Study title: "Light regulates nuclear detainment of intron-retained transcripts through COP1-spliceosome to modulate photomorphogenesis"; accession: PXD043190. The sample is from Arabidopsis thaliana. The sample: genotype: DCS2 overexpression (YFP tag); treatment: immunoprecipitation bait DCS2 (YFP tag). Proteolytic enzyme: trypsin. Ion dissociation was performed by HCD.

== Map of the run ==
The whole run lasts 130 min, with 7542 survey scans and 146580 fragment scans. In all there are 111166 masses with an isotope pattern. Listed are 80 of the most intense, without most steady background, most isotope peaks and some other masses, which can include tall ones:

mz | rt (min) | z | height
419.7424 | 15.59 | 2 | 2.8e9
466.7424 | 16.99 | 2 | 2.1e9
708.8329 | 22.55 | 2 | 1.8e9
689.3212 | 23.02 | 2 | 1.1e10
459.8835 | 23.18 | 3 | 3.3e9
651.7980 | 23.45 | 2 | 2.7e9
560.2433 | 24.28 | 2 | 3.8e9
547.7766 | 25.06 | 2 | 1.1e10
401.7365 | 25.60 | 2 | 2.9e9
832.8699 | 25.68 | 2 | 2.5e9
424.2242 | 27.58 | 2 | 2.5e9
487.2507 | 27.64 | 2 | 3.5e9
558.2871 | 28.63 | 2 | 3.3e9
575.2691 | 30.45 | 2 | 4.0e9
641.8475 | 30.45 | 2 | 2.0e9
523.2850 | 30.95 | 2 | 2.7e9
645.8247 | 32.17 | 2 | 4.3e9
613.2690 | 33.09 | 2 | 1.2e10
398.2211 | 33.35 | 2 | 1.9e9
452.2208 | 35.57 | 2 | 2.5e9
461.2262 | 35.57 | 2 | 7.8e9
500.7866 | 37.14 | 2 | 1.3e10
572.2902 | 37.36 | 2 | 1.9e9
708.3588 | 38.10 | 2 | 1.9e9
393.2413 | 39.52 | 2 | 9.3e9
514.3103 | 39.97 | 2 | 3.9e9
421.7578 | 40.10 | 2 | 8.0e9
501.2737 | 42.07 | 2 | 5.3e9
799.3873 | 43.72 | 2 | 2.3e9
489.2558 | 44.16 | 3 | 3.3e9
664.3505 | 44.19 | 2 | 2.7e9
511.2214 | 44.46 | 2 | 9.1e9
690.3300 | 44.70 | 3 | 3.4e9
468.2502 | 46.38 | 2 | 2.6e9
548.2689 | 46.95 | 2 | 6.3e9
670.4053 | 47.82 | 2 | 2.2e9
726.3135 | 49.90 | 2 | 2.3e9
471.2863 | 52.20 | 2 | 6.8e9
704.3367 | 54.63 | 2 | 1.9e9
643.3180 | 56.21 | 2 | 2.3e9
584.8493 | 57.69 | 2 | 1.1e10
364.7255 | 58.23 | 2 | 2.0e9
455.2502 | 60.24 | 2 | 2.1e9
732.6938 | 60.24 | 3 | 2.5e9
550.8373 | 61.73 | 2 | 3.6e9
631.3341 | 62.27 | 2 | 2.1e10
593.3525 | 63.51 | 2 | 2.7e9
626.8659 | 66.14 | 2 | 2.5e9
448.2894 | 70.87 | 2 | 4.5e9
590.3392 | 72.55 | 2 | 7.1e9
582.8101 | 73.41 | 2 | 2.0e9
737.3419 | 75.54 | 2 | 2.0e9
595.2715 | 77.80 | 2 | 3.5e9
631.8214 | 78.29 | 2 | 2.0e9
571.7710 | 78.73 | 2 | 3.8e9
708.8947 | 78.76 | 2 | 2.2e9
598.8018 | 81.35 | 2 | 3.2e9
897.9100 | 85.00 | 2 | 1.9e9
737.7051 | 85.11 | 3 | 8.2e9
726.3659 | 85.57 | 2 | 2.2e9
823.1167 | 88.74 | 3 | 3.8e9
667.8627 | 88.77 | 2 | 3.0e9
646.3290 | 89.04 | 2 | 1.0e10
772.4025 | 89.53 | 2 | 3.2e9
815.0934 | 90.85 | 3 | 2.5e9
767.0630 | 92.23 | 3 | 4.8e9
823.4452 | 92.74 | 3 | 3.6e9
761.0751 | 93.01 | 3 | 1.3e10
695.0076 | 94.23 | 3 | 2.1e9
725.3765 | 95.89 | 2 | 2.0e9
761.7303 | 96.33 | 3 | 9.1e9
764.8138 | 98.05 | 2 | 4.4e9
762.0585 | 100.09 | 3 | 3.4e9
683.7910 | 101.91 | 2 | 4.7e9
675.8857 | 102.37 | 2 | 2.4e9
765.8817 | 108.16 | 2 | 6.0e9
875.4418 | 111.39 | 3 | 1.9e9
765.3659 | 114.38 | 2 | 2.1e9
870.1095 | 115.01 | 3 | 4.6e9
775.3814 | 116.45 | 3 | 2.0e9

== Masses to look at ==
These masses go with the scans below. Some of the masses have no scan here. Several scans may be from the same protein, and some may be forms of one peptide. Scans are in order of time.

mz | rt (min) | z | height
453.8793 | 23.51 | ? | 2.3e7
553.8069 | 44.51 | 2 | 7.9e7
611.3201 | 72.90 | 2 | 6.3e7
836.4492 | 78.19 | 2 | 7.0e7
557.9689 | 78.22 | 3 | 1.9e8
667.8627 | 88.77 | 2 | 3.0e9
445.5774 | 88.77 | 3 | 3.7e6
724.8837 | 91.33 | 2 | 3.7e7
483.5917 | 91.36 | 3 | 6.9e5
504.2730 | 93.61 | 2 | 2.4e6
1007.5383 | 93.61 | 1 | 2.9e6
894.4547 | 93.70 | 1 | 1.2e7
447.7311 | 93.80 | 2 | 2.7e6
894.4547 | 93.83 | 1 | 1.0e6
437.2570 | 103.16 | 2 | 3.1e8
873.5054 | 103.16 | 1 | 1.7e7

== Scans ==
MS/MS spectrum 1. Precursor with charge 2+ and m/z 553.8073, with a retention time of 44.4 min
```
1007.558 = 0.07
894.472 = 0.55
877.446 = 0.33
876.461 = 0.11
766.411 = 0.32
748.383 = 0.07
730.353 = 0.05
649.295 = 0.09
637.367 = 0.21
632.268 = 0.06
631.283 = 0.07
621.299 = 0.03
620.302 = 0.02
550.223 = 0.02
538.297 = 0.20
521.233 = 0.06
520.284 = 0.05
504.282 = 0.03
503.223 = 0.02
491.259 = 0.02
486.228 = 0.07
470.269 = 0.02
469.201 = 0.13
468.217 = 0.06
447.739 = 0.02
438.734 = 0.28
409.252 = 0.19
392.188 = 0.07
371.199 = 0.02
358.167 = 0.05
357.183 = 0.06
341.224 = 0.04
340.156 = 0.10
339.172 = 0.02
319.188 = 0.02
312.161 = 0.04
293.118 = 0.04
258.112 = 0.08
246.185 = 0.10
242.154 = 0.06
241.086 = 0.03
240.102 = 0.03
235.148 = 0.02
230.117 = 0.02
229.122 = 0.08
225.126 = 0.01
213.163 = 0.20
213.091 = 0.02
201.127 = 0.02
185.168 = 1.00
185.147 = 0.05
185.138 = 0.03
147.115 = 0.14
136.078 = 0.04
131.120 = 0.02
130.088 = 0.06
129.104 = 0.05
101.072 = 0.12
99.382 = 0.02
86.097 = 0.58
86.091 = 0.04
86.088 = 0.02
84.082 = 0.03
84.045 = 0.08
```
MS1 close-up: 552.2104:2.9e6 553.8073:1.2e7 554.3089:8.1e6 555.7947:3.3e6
Proposed peptide: VIQEVEYVK
Confidence: 0.99
Annotated peaks:
  147.12 y1
  246.19 y2
  409.25 y3
  538.30 y4
  637.37 y5
  319.19 y5++
  766.41 y6
  894.47 y7
  447.74 y7++
  1007.56 y8
  504.28 y8++
  213.16 b2
  341.22 b3
  470.27 b4
  129.10 y1-H2O
  130.09 y1-NH3
  520.28 y4-H2O
  876.46 y7-H2O
  877.45 y7-NH3
  438.73 y7-H2O++
  185.17 a2
  201.13 int(EV-CO)
  229.12 int(EV)
  230.12 int(QE-CO)
  240.10 int(QE-H2O)
  242.15 int(IQ)
  258.11 int(QE)
  293.12 int(EY)
  339.17 int(QEV-H2O)
  340.16 int(EVE-H2O)
  357.18 int(QEV)
  358.17 int(EVE)
  371.20 int(IQE)
  392.19 int(VEY)
  486.23 int(QEVE)
  491.26 int(VEYV)
  521.23 int(EVEY)
  84.05 immonium E-H2O
  84.08 immonium K-NH3
  86.10 immonium L/I
  101.07 immonium Q
  136.08 immonium Y

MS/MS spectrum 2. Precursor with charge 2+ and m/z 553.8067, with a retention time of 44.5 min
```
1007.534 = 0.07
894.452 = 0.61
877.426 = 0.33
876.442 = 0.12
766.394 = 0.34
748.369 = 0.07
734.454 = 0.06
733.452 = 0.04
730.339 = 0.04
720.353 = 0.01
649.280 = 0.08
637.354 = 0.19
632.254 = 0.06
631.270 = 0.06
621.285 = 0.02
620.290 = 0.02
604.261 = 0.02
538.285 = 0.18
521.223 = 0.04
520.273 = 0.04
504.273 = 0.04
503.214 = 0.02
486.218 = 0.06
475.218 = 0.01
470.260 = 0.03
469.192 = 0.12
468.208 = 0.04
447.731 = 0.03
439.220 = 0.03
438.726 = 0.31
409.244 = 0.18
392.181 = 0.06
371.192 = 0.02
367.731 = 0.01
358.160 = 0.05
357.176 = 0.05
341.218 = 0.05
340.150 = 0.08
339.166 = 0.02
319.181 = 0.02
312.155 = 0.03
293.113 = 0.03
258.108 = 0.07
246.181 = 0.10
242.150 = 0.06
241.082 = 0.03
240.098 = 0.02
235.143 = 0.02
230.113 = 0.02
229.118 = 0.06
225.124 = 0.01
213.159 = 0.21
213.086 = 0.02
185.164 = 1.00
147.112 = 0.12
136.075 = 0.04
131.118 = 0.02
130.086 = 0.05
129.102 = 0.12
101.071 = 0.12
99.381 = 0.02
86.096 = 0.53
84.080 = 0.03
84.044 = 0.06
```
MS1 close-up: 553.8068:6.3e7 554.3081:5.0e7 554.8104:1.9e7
The same precursor as scan 1 and at about the same time. The peaks in common include that scan's y3, y4, y5, y5++, y6, y7, y7++ and y8++.
Proposed peptide: VIQEVEYVK
Confidence: 0.99
Annotated peaks:
  147.11 y1
  246.18 y2
  409.24 y3
  538.29 y4
  637.35 y5
  319.18 y5++
  766.39 y6
  894.45 y7
  447.73 y7++
  1007.53 y8
  504.27 y8++
  213.16 b2
  341.22 b3
  470.26 b4
  129.10 y1-H2O
  130.09 y1-NH3
  520.27 y4-H2O
  876.44 y7-H2O
  877.43 y7-NH3
  438.73 y7-H2O++
  439.22 y7-NH3++
  185.16 a2
  229.12 int(EV)
  230.11 int(QE-CO)
  240.10 int(QE-H2O)
  242.15 int(IQ)
  258.11 int(QE)
  293.11 int(EY)
  339.17 int(QEV-H2O)
  340.15 int(EVE-H2O)
  357.18 int(QEV)
  358.16 int(EVE)
  371.19 int(IQE)
  392.18 int(VEY)
  486.22 int(QEVE)
  521.22 int(EVEY)
  84.04 immonium E-H2O
  84.08 immonium K-NH3
  86.10 immonium L/I
  101.07 immonium Q
  136.08 immonium Y

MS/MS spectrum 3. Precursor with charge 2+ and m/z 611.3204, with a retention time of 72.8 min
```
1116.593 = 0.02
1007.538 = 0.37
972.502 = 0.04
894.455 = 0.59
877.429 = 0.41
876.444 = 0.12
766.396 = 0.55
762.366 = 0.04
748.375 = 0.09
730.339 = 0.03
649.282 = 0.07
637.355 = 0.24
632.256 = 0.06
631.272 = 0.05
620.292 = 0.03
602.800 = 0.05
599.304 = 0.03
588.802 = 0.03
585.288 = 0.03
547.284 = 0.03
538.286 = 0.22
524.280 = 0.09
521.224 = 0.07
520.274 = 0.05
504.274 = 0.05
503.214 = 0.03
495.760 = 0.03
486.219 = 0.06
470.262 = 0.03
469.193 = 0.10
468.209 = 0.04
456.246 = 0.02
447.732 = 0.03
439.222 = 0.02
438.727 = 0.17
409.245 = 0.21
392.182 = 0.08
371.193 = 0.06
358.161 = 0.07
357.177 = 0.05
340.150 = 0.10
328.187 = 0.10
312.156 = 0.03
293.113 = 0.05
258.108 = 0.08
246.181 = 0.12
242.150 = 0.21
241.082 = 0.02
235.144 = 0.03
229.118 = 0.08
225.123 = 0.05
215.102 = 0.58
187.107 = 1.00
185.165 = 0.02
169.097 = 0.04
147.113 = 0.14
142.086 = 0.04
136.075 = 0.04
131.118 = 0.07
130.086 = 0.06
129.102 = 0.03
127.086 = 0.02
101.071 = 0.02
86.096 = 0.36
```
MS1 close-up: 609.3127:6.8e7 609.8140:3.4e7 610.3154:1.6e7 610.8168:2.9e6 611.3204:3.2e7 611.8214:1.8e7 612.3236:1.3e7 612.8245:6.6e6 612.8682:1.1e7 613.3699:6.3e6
Against scan 1, this peptide measures about 115.03 Da heavier. Shared peaks include that scan's y3, y4, y5, y6, y7, y7++, y8 and y8++. Shifted by that mass: that scan's b2 to 328.19 (b3 here), b3 to 456.25 (b4 here), b4 to 585.29 (b5 here).
Proposed peptide: DVIQEVEYVK
Confidence: 0.99
Annotated peaks:
  147.11 y1
  246.18 y2
  409.25 y3
  538.29 y4
  637.36 y5
  766.40 y6
  894.46 y7
  447.73 y7++
  1007.54 y8
  504.27 y8++
  215.10 b2
  328.19 b3
  456.25 b4
  585.29 b5
  129.10 y1-H2O
  130.09 y1-NH3
  520.27 y4-H2O
  876.44 y7-H2O
  877.43 y7-NH3
  438.73 y7-H2O++
  495.76 y8-NH3++
  439.22 b4-NH3
  187.11 a2
  229.12 int(EV)
  242.15 int(IQ)
  258.11 int(QE)
  293.11 int(EY)
  340.15 int(EVE-H2O)
  357.18 int(QEV)
  358.16 int(EVE)
  371.19 int(IQE)
  392.18 int(VEY)
  470.26 int(VIQE)
  486.22 int(QEVE)
  521.22 int(EVEY)
  86.10 immonium L/I
  101.07 immonium Q
  136.08 immonium Y

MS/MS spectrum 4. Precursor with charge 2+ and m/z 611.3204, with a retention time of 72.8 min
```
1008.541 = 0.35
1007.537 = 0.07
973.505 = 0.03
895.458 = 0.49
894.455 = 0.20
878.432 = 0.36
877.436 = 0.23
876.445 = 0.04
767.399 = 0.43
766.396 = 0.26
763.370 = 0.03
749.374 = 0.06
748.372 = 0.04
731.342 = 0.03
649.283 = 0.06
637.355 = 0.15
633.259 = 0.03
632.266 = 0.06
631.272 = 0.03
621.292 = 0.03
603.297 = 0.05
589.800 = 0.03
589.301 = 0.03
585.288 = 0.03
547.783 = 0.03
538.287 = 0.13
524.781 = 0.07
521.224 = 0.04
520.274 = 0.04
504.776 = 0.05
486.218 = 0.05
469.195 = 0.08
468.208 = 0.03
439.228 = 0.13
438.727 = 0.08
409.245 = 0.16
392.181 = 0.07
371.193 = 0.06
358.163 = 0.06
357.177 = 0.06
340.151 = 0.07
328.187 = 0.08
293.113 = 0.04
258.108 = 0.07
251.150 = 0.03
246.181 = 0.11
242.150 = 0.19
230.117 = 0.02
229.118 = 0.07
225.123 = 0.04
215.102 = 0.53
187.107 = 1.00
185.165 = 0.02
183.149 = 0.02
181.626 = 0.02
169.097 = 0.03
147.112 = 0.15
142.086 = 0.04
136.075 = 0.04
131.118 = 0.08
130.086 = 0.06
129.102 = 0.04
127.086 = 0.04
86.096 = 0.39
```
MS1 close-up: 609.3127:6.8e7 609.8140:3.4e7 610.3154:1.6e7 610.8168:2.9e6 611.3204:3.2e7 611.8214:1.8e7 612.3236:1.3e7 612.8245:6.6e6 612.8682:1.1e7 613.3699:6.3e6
The same precursor as scan 3 and at about the same time. The peaks in common include that scan's y1, y2, y3, y4, y5, y6, y7 and y8.
Proposed peptide: DVIQEVEYVK
Confidence: 0.99
Annotated peaks:
  147.11 y1
  246.18 y2
  409.25 y3
  538.29 y4
  637.36 y5
  766.40 y6
  894.46 y7
  1007.54 y8
  215.10 b2
  328.19 b3
  585.29 b5
  129.10 y1-H2O
  130.09 y1-NH3
  520.27 y4-H2O
  749.37 y6-NH3
  876.45 y7-H2O
  877.44 y7-NH3
  438.73 y7-H2O++
  187.11 a2
  229.12 int(EV)
  242.15 int(IQ)
  258.11 int(QE)
  293.11 int(EY)
  340.15 int(EVE-H2O)
  357.18 int(QEV)
  358.16 int(EVE)
  371.19 int(IQE)
  392.18 int(VEY)
  486.22 int(QEVE)
  521.22 int(EVEY)
  86.10 immonium L/I
  136.08 immonium Y

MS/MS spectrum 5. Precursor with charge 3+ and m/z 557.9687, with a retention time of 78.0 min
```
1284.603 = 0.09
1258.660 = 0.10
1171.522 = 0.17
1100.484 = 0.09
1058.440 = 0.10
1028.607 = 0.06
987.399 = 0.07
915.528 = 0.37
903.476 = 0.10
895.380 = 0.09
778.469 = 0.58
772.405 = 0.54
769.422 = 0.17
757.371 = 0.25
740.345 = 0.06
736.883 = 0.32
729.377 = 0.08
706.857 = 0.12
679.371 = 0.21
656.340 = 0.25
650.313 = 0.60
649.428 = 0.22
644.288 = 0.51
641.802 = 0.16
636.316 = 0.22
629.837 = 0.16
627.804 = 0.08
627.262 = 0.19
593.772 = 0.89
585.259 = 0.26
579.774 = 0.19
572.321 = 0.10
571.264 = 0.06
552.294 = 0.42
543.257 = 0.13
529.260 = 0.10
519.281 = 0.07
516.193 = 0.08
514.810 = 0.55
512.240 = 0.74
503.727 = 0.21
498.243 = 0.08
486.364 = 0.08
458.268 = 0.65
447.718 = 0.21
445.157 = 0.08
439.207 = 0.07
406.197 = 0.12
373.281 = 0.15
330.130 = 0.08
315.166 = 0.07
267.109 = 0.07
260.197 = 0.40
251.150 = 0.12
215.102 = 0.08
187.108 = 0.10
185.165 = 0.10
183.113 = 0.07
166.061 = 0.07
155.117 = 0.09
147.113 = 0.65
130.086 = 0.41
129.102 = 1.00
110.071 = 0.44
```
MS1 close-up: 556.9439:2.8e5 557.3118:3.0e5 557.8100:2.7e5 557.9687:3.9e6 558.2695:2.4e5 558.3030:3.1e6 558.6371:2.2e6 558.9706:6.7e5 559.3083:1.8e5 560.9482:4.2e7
Proposed peptide: KADVDDIHEYLLLK
Confidence: 0.99
Annotated peaks:
  147.11 y1
  260.20 y2
  373.28 y3
  486.36 y4
  649.43 y5
  778.47 y6
  915.53 y7
  458.27 y7++
  1028.61 y8
  514.81 y8++
  572.32 y9++
  1258.66 y10
  629.84 y10++
  679.37 y11++
  736.88 y12++
  772.41 y13++
  315.17 b3
  529.26 b5
  644.29 b6
  757.37 b7
  447.72 b8++
  512.24 b9++
  593.77 b10++
  650.31 b11++
  706.86 b12++
  129.10 y1-H2O
  130.09 y1-NH3
  183.11 b2-NH3
  627.26 b6-NH3
  740.35 b7-NH3
  439.21 b8-NH3++
  503.73 b9-NH3++
  585.26 b10-NH3++
  641.80 b11-NH3++
  729.38 a7
  552.29 p-NH3+++
  187.11 int(DV-CO)
  215.10 int(DV)
  251.15 int(IH)
  267.11 int(HE)
  330.13 int(DVD)
  406.20 int(EYL)
  445.16 int(DVDD)
  519.28 int(EYLL)
  543.26 int(IHEY)
  110.07 immonium H

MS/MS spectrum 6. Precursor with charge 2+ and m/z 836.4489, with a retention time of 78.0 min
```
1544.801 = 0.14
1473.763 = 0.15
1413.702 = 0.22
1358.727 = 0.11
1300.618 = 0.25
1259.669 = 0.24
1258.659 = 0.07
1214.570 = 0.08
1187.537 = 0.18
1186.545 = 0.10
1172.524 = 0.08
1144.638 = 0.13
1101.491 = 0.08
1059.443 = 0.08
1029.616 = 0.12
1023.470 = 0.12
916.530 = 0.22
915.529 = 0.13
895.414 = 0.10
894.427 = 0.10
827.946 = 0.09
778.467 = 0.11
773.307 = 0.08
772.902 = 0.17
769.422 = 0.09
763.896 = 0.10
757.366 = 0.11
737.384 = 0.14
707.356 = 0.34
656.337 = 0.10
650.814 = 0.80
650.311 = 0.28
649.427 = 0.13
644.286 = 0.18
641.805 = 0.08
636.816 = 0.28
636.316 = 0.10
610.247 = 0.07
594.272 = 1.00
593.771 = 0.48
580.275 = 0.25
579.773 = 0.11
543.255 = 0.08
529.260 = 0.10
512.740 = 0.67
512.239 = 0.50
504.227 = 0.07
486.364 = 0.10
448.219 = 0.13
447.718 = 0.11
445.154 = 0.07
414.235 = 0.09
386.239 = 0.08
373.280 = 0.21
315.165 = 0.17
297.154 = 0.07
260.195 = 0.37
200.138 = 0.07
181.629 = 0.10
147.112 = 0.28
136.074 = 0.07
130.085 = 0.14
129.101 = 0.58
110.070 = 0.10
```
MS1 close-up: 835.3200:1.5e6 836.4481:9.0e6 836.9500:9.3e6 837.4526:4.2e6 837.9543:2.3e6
The same neutral mass as scan 5, in a different charge state and at about the same time. Shared peaks include scan 5's y1, y2, y3, y4, y5, y6, y7 and y10.
Proposed peptide: KADVDDIHEYLLLK
Confidence: 0.99
Annotated peaks:
  147.11 y1
  260.20 y2
  373.28 y3
  486.36 y4
  649.43 y5
  778.47 y6
  915.53 y7
  1258.66 y10
  200.14 b2
  315.17 b3
  414.24 b4
  529.26 b5
  644.29 b6
  757.37 b7
  894.43 b8
  447.72 b8++
  1023.47 b9
  512.24 b9++
  593.77 b10++
  650.31 b11++
  129.10 y1-H2O
  130.09 y1-NH3
  297.15 b3-H2O
  641.81 b11-NH3++
  386.24 a4
  445.15 int(DVDD)
  543.26 int(IHEY)
  110.07 immonium H
  136.07 immonium Y

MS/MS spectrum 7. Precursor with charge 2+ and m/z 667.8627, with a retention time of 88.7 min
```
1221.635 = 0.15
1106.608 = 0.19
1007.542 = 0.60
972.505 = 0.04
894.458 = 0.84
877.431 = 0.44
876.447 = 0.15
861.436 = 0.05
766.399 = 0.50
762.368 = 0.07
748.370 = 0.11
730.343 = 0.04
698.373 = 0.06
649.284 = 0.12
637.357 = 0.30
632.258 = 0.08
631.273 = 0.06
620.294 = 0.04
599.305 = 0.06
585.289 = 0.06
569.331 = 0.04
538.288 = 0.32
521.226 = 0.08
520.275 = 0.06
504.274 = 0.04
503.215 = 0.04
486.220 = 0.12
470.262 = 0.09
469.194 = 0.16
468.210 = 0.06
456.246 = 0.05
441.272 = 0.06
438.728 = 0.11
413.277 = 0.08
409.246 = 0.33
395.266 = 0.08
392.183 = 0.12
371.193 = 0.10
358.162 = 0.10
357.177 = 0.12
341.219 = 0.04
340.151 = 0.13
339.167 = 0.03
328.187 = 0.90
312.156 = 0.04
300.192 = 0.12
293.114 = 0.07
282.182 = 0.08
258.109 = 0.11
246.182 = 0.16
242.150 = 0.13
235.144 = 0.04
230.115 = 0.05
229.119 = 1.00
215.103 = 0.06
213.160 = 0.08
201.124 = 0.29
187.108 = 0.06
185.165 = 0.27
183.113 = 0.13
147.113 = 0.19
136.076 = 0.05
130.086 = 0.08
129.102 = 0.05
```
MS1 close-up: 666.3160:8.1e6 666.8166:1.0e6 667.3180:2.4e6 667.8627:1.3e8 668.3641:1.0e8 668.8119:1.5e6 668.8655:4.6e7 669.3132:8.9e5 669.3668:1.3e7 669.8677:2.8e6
Compared with scan 3, this peptide measures about 113.08 Da heavier. Shared peaks include scan 3's y2, y3, y4, y5, y6, y7, y8 and y8++. Shifted by that mass: that scan's b2 to 328.19 (b3 here), b3 to 441.27 (b4 here), b4 to 569.33 (b5 here), b5 to 698.37 (b6 here).
Proposed peptide: LDVIQEVEYVK
Confidence: 0.99
Annotated peaks:
  147.11 y1
  246.18 y2
  409.25 y3
  538.29 y4
  637.36 y5
  766.40 y6
  894.46 y7
  1007.54 y8
  504.27 y8++
  1106.61 y9
  1221.64 y10
  229.12 b2
  328.19 b3
  441.27 b4
  569.33 b5
  698.37 b6
  129.10 y1-H2O
  130.09 y1-NH3
  520.28 y4-H2O
  876.45 y7-H2O
  877.43 y7-NH3
  438.73 y7-H2O++
  201.12 a2
  300.19 a3
  413.28 a4
  185.17 int(VI-CO)
  187.11 int(DV-CO)
  213.16 int(VI)
  215.10 int(DV)
  230.12 int(QE-CO)
  242.15 int(IQ)
  258.11 int(QE)
  293.11 int(EY)
  339.17 int(QEV-H2O)
  340.15 int(EVE-H2O)
  341.22 int(VIQ)
  357.18 int(QEV)
  358.16 int(EVE)
  371.19 int(IQE)
  392.18 int(VEY)
  456.25 int(DVIQ)
  470.26 int(VIQE)
  486.22 int(QEVE)
  521.23 int(EVEY)
  136.08 immonium Y

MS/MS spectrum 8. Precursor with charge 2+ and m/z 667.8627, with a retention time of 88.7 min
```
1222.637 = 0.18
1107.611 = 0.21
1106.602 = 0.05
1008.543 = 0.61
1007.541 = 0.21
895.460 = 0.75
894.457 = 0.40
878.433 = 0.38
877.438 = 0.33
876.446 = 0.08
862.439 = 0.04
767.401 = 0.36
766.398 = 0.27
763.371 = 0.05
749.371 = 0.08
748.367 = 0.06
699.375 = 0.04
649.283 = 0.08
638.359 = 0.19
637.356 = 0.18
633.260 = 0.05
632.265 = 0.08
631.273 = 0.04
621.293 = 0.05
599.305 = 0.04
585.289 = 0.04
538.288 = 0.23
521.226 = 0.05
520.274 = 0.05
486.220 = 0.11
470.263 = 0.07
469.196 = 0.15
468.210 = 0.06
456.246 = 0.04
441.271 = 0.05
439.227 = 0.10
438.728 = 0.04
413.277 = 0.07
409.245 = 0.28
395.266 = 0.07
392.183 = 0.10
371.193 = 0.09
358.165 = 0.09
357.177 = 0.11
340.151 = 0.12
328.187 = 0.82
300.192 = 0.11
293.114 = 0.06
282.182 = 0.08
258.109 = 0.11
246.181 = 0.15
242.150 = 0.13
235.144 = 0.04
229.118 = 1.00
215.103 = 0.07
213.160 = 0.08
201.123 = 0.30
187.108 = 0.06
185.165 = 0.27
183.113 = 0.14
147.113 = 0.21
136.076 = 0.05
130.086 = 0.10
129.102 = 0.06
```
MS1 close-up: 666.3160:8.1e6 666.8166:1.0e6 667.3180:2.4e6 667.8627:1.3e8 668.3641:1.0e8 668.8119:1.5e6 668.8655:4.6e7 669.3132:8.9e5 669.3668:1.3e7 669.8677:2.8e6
The same precursor as scan 7 and at about the same time. Shared peaks include scan 7's y2, y3, y4, y5, y6, y7, y8 and y9.
Proposed peptide: LDVIQEVEYVK
Confidence: 0.99
Annotated peaks:
  147.11 y1
  246.18 y2
  409.25 y3
  538.29 y4
  637.36 y5
  766.40 y6
  894.46 y7
  1007.54 y8
  1106.60 y9
  229.12 b2
  328.19 b3
  441.27 b4
  129.10 y1-H2O
  130.09 y1-NH3
  520.27 y4-H2O
  749.37 y6-NH3
  876.45 y7-H2O
  877.44 y7-NH3
  438.73 y7-H2O++
  201.12 a2
  300.19 a3
  413.28 a4
  185.17 int(VI-CO)
  187.11 int(DV-CO)
  213.16 int(VI)
  215.10 int(DV)
  242.15 int(IQ)
  258.11 int(QE)
  293.11 int(EY)
  357.18 int(QEV)
  371.19 int(IQE)
  392.18 int(VEY)
  456.25 int(DVIQ)
  470.26 int(VIQE)
  486.22 int(QEVE)
  521.23 int(EVEY)
  136.08 immonium Y

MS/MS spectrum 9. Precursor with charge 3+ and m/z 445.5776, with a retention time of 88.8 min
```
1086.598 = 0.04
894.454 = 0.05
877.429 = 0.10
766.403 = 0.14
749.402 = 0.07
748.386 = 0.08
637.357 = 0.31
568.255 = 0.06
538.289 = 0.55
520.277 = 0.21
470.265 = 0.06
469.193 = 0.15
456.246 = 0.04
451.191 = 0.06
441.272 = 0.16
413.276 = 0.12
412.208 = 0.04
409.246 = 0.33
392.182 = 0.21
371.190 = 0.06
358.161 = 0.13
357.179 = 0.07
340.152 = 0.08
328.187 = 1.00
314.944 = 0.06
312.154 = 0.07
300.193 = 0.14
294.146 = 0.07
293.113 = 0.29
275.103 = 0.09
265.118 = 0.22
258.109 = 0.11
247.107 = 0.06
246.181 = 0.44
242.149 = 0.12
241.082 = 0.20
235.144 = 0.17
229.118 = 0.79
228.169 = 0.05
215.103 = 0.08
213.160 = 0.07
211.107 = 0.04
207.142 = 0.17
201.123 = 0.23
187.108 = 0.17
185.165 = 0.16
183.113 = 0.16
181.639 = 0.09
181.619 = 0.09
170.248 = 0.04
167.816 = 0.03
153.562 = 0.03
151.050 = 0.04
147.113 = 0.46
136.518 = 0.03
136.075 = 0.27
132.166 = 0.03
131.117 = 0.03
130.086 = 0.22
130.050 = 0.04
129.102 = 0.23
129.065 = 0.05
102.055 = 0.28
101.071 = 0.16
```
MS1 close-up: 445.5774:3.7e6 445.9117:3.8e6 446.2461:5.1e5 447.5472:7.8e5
Same neutral mass as scan 7, in a different charge state and at about the same time. Shared peaks include that scan's b4, y1, y2, y3, y4, y5, y6 and y7.
Proposed peptide: LDVIQEVEYVK
Confidence: 0.99
Annotated peaks:
  147.11 y1
  246.18 y2
  409.25 y3
  538.29 y4
  637.36 y5
  766.40 y6
  894.45 y7
  229.12 b2
  328.19 b3
  441.27 b4
  129.10 y1-H2O
  130.09 y1-NH3
  228.17 y2-H2O
  520.28 y4-H2O
  748.39 y6-H2O
  877.43 y7-NH3
  211.11 b2-H2O
  201.12 a2
  300.19 a3
  413.28 a4
  185.17 int(VI-CO)
  187.11 int(DV-CO)
  213.16 int(VI)
  215.10 int(DV)
  242.15 int(IQ)
  258.11 int(QE)
  265.12 int(EY-CO)
  275.10 int(EY-H2O)
  293.11 int(EY)
  340.15 int(EVE-H2O)
  357.18 int(QEV)
  358.16 int(EVE)
  392.18 int(VEY)
  456.25 int(DVIQ)
  470.27 int(VIQE)
  101.07 immonium Q
  102.06 immonium E
  136.08 immonium Y

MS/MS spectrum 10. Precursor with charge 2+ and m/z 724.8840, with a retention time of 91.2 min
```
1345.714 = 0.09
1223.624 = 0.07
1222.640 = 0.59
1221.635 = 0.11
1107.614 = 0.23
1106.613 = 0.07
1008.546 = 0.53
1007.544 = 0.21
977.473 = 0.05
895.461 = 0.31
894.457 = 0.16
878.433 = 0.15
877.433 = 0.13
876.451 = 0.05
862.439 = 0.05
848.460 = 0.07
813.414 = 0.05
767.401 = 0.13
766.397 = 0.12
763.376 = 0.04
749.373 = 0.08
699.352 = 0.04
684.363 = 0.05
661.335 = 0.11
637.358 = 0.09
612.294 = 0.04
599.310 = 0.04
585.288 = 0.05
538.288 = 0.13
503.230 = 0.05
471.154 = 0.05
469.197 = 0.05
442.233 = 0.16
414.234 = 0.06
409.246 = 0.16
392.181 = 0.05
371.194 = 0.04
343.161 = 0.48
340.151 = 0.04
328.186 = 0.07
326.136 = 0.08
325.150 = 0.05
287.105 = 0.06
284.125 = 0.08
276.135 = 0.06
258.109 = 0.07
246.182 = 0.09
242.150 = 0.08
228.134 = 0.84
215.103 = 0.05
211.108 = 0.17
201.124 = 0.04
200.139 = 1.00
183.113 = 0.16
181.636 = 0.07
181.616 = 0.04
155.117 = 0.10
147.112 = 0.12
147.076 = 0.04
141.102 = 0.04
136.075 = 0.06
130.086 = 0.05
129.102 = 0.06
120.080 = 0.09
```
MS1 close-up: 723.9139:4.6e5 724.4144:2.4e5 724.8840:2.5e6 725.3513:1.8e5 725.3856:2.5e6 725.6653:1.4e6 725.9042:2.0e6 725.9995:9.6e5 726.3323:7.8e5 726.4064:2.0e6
Against scan 9, this peptide measures about 114.04 Da heavier. Shared peaks include that scan's y1, y2, y3, y4, y5, y6 and y7. Moved by the same mass: scan 9's b2 to 343.16 (b3 here), b3 to 442.23 (b4 here).
Proposed peptide: NLDVIQEVEYVK
Confidence: 0.99
Annotated peaks:
  147.11 y1
  246.18 y2
  409.25 y3
  538.29 y4
  637.36 y5
  766.40 y6
  894.46 y7
  1007.54 y8
  1106.61 y9
  1221.64 y10
  228.13 b2
  343.16 b3
  442.23 b4
  129.10 y1-H2O
  130.09 y1-NH3
  749.37 y6-NH3
  876.45 y7-H2O
  877.43 y7-NH3
  211.11 b2-NH3
  325.15 b3-H2O
  326.14 b3-NH3
  200.14 a2
  414.23 a4
  215.10 int(DV)
  242.15 int(IQ)
  258.11 int(QE)
  328.19 int(LDV)
  371.19 int(IQE)
  392.18 int(VEY)
  136.08 immonium Y
  878.43 y7-NH3 M+1

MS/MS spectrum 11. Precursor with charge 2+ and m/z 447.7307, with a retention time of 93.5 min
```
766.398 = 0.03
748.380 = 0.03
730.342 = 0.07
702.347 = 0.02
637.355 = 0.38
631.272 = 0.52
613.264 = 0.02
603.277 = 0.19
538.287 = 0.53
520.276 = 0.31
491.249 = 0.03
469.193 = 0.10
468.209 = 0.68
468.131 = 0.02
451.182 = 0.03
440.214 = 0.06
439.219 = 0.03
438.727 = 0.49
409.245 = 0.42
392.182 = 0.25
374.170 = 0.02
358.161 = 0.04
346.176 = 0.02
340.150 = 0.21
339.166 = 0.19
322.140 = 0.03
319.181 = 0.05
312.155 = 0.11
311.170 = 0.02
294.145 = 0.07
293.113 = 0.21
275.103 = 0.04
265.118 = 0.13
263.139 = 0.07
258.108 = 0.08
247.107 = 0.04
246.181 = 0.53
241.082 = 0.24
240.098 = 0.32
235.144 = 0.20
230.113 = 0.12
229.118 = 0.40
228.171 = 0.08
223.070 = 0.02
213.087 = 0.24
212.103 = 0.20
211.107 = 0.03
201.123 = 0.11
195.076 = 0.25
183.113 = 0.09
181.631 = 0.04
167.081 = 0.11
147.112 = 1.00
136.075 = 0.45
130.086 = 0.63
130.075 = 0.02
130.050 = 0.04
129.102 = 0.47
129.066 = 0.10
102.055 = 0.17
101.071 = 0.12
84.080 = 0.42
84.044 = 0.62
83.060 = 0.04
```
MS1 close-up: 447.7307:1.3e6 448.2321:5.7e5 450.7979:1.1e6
Compared with scan 2, this peptide measures about 212.15 Da lighter. The peaks in common include scan 2's y1, y2, y3, y4, y5, y5++ and y6. Shifted by that mass: scan 2's b4 to 258.11 (b2 here).
Proposed peptide: QEVEYVK
Confidence: 0.99
Annotated peaks:
  147.11 y1
  246.18 y2
  409.25 y3
  538.29 y4
  637.36 y5
  319.18 y5++
  766.40 y6
  258.11 b2
  129.10 y1-H2O
  130.09 y1-NH3
  228.17 y2-H2O
  520.28 y4-H2O
  748.38 y6-H2O
  240.10 b2-H2O
  241.08 b2-NH3
  339.17 b3-H2O
  340.15 b3-NH3
  468.21 b4-H2O
  469.19 b4-NH3
  631.27 b5-H2O
  730.34 b6-H2O
  101.07 a1
  230.11 a2
  438.73 p-H2O++
  439.22 p-NH3++
  201.12 int(EV-CO)
  211.11 int(EV-H2O)
  229.12 int(EV)
  235.14 int(YV-CO)
  263.14 int(YV)
  265.12 int(EY-CO)
  275.10 int(EY-H2O)
  293.11 int(EY)
  358.16 int(EVE)
  374.17 int(VEY-H2O)
  392.18 int(VEY)
  491.25 int(VEYV)
  84.04 immonium E-H2O
  84.08 immonium K-NH3
  102.06 immonium E
  136.08 immonium Y

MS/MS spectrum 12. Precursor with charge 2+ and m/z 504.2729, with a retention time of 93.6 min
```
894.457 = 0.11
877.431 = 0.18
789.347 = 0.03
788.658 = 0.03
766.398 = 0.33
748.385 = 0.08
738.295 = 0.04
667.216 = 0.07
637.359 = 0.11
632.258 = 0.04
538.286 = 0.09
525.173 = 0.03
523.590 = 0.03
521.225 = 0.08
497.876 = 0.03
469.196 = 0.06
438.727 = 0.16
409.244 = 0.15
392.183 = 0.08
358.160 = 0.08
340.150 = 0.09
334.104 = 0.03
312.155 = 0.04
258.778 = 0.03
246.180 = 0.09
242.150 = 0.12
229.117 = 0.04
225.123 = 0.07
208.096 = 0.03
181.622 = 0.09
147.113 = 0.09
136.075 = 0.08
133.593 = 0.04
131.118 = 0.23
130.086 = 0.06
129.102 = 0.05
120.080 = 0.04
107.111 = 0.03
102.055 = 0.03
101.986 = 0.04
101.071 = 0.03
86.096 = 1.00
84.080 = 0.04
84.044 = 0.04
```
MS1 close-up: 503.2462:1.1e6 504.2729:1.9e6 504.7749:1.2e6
Compared with scan 2, the neutral mass is about 99.07 Da lighter. Recurring here: scan 2's y1, y2, y3, y4, y5, y6 and y7. Shifted by that mass: that scan's b3 to 242.15 (b2 here).
Proposed peptide: IQEVEYVK
Confidence: 0.99
Annotated peaks:
  147.11 y1
  246.18 y2
  409.24 y3
  538.29 y4
  637.36 y5
  766.40 y6
  894.46 y7
  242.15 b2
  129.10 y1-H2O
  130.09 y1-NH3
  748.39 y6-H2O
  877.43 y7-NH3
  438.73 y7-H2O++
  225.12 b2-NH3
  229.12 int(EV)
  340.15 int(EVE-H2O)
  358.16 int(EVE)
  392.18 int(VEY)
  521.23 int(EVEY)
  84.04 immonium E-H2O
  84.08 immonium K-NH3
  86.10 immonium L/I
  101.07 immonium Q
  102.06 immonium E
  136.08 immonium Y

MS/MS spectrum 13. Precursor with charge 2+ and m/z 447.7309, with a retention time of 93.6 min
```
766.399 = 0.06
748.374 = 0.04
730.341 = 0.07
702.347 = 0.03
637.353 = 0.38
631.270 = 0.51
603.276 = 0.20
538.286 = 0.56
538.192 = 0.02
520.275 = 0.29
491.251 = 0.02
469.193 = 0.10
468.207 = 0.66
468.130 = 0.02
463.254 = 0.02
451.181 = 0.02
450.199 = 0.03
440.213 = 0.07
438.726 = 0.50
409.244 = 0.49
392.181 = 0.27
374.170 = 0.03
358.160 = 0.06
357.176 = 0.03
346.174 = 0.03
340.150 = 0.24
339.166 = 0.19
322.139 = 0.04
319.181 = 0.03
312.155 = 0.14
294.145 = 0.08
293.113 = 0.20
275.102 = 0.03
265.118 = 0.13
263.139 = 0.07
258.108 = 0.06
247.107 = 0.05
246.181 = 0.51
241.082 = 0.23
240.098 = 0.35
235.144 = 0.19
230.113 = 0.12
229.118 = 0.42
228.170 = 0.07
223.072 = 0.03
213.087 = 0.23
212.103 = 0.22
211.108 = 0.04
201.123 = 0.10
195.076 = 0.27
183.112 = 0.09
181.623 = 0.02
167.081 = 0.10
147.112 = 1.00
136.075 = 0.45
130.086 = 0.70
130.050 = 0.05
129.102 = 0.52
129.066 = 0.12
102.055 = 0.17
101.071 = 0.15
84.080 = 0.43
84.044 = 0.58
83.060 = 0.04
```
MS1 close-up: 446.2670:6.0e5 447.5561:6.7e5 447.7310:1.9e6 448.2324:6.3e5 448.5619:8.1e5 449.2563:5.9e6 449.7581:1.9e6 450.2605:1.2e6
Same precursor as scan 11 and at about the same time. Recurring here: scan 11's b2, y1, y2, y3, y4, y5, y5++ and y6.
Proposed peptide: QEVEYVK
Confidence: 0.99
Annotated peaks:
  147.11 y1
  246.18 y2
  409.24 y3
  538.29 y4
  637.35 y5
  319.18 y5++
  766.40 y6
  258.11 b2
  357.18 b3
  129.10 y1-H2O
  130.09 y1-NH3
  228.17 y2-H2O
  520.28 y4-H2O
  240.10 b2-H2O
  241.08 b2-NH3
  339.17 b3-H2O
  340.15 b3-NH3
  468.21 b4-H2O
  469.19 b4-NH3
  631.27 b5-H2O
  730.34 b6-H2O
  101.07 a1
  230.11 a2
  438.73 p-H2O++
  201.12 int(EV-CO)
  211.11 int(EV-H2O)
  229.12 int(EV)
  235.14 int(YV-CO)
  263.14 int(YV)
  265.12 int(EY-CO)
  275.10 int(EY-H2O)
  293.11 int(EY)
  358.16 int(EVE)
  374.17 int(VEY-H2O)
  392.18 int(VEY)
  491.25 int(VEYV)
  84.04 immonium E-H2O
  84.08 immonium K-NH3
  102.06 immonium E
  136.08 immonium Y

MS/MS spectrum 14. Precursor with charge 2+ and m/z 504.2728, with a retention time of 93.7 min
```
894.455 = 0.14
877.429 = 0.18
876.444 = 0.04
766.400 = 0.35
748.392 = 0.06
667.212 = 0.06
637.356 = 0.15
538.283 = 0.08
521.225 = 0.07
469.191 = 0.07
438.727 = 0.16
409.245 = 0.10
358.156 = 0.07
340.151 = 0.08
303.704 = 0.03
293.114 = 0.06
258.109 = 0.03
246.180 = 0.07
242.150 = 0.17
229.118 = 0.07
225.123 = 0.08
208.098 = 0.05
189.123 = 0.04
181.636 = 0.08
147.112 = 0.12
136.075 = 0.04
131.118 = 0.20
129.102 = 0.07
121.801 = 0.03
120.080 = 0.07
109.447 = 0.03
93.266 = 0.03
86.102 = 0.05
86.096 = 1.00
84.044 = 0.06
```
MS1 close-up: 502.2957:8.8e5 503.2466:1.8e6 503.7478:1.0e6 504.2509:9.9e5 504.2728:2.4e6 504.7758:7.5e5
Same precursor as scan 12 and at about the same time. The peaks in common include scan 12's b2, y1, y2, y3, y4, y5, y6 and y7.
Proposed peptide: IQEVEYVK
Confidence: 0.99
Annotated peaks:
  147.11 y1
  246.18 y2
  409.25 y3
  538.28 y4
  637.36 y5
  766.40 y6
  894.46 y7
  242.15 b2
  129.10 y1-H2O
  748.39 y6-H2O
  876.44 y7-H2O
  877.43 y7-NH3
  438.73 y7-H2O++
  225.12 b2-NH3
  229.12 int(EV)
  258.11 int(QE)
  293.11 int(EY)
  521.23 int(EVEY)
  84.04 immonium E-H2O
  86.10 immonium L/I
  136.08 immonium Y

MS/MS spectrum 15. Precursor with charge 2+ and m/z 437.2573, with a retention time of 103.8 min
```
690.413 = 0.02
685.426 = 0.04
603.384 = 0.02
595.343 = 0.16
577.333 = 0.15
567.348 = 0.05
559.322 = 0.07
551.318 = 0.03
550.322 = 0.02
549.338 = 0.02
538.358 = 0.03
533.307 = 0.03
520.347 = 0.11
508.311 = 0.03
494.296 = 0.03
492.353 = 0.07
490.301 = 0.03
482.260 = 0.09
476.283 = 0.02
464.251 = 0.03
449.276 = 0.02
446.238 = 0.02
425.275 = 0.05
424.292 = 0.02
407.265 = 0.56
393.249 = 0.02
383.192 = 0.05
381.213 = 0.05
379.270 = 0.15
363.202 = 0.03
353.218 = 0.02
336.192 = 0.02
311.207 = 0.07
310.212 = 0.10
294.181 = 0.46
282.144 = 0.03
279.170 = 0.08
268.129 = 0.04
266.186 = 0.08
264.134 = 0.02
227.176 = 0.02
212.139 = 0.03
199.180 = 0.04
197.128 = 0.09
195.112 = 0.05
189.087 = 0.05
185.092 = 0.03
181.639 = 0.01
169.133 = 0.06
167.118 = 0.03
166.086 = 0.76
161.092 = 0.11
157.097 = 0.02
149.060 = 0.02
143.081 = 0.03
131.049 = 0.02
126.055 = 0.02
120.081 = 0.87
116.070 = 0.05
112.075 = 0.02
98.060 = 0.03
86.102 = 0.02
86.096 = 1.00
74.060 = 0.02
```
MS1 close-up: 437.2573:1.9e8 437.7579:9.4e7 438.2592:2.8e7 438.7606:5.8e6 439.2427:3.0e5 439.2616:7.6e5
Proposed peptide: TSPPVLIF
Confidence: 0.98
Annotated peaks:
  166.09 y1
  279.17 y2
  685.43 y6
  189.09 b2
  383.19 b4
  482.26 b5
  595.34 b6
  268.13 b3-H2O
  464.25 b5-H2O
  577.33 b6-H2O
  690.41 b7-H2O
  74.06 a1
  161.09 a2
  567.35 a6
  157.10 int(SP-CO)
  167.12 int(PP-CO)
  169.13 int(PV-CO)
  185.09 int(SP)
  195.11 int(PP)
  197.13 int(PV)
  199.18 int(LI-CO)
  227.18 int(LI)
  264.13 int(SPP-H2O)
  282.14 int(SPP)
  294.18 int(PPV)
  310.21 int(PVL)
  381.21 int(SPPV)
  407.27 int(PPVL)
  520.35 int(PPVLI)
  86.10 immonium L/I
  120.08 immonium F

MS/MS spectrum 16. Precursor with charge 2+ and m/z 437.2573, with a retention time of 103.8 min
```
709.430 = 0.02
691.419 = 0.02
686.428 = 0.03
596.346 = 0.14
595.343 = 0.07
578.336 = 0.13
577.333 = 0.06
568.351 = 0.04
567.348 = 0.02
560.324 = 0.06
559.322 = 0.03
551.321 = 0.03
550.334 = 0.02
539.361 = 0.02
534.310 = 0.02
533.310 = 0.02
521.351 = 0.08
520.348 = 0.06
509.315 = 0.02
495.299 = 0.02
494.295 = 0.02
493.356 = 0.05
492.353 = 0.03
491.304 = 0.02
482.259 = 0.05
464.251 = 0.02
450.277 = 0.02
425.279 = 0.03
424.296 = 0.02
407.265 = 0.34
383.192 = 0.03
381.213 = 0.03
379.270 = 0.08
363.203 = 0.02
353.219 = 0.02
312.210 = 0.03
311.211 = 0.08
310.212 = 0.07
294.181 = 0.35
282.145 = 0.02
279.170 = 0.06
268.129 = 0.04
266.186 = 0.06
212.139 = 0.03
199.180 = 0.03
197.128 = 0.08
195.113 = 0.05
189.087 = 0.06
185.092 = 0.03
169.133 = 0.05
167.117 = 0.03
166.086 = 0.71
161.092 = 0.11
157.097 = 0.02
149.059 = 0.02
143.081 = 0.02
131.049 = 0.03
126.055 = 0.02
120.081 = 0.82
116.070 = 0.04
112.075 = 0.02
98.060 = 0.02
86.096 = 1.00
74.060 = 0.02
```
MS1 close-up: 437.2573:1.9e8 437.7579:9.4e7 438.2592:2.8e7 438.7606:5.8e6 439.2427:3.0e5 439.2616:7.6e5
Same precursor as scan 15 and at about the same time. The peaks in common include that scan's b2, b4, b5, b6, y1 and y2.
Proposed peptide: TSPPVLIF
Confidence: 0.98
Annotated peaks:
  166.09 y1
  279.17 y2
  189.09 b2
  383.19 b4
  482.26 b5
  595.34 b6
  268.13 b3-H2O
  464.25 b5-H2O
  577.33 b6-H2O
  74.06 a1
  161.09 a2
  567.35 a6
  157.10 int(SP-CO)
  167.12 int(PP-CO)
  169.13 int(PV-CO)
  185.09 int(SP)
  195.11 int(PP)
  197.13 int(PV)
  282.15 int(SPP)
  294.18 int(PPV)
  310.21 int(PVL)
  381.21 int(SPPV)
  407.27 int(PPVL)
  520.35 int(PPVLI)
  86.10 immonium L/I
  120.08 immonium F

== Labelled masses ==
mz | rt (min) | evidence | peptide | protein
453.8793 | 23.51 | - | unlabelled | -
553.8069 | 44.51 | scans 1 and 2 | VIQEVEYVK | RH35 (or a close relative)
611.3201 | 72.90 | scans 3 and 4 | DVIQEVEYVK | RH35 (or a close relative)
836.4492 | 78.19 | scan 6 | KADVDDIHEYLLLK | RH35 (or a close relative)
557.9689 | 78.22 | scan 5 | KADVDDIHEYLLLK | RH35 (or a close relative)
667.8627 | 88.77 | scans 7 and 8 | LDVIQEVEYVK | RH35 (or a close relative)
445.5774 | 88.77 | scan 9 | LDVIQEVEYVK | RH35 (or a close relative)
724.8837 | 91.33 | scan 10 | NLDVIQEVEYVK | RH35 (or a close relative)
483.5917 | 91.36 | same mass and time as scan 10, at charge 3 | NLDVIQEVEYVK | RH35 (or a close relative)
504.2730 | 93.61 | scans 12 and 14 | IQEVEYVK | RH35 (or a close relative)
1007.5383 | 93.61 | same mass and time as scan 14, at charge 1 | IQEVEYVK | RH35 (or a close relative)
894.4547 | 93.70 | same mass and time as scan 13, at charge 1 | QEVEYVK | RH35 (or a close relative)
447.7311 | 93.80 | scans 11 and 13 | QEVEYVK | RH35 (or a close relative)
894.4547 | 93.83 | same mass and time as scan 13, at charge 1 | QEVEYVK | RH35 (or a close relative)
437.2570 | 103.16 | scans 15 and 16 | TSPPVLIF | RH35
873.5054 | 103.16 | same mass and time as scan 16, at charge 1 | TSPPVLIF | RH35

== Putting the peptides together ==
- Scans 1, 2, 3, 4, 5, 6, 7, 8, 9, 10, 11, 12, 13, 14, 15 and 16: 8 peptides of DEAD-box ATP-dependent RNA helicase 35 (RH35, Q9LU46). These scans cover residues 370-381, 396-403 and 407-420 of its 591 residues. 7 of the peptides could also come from a close relative.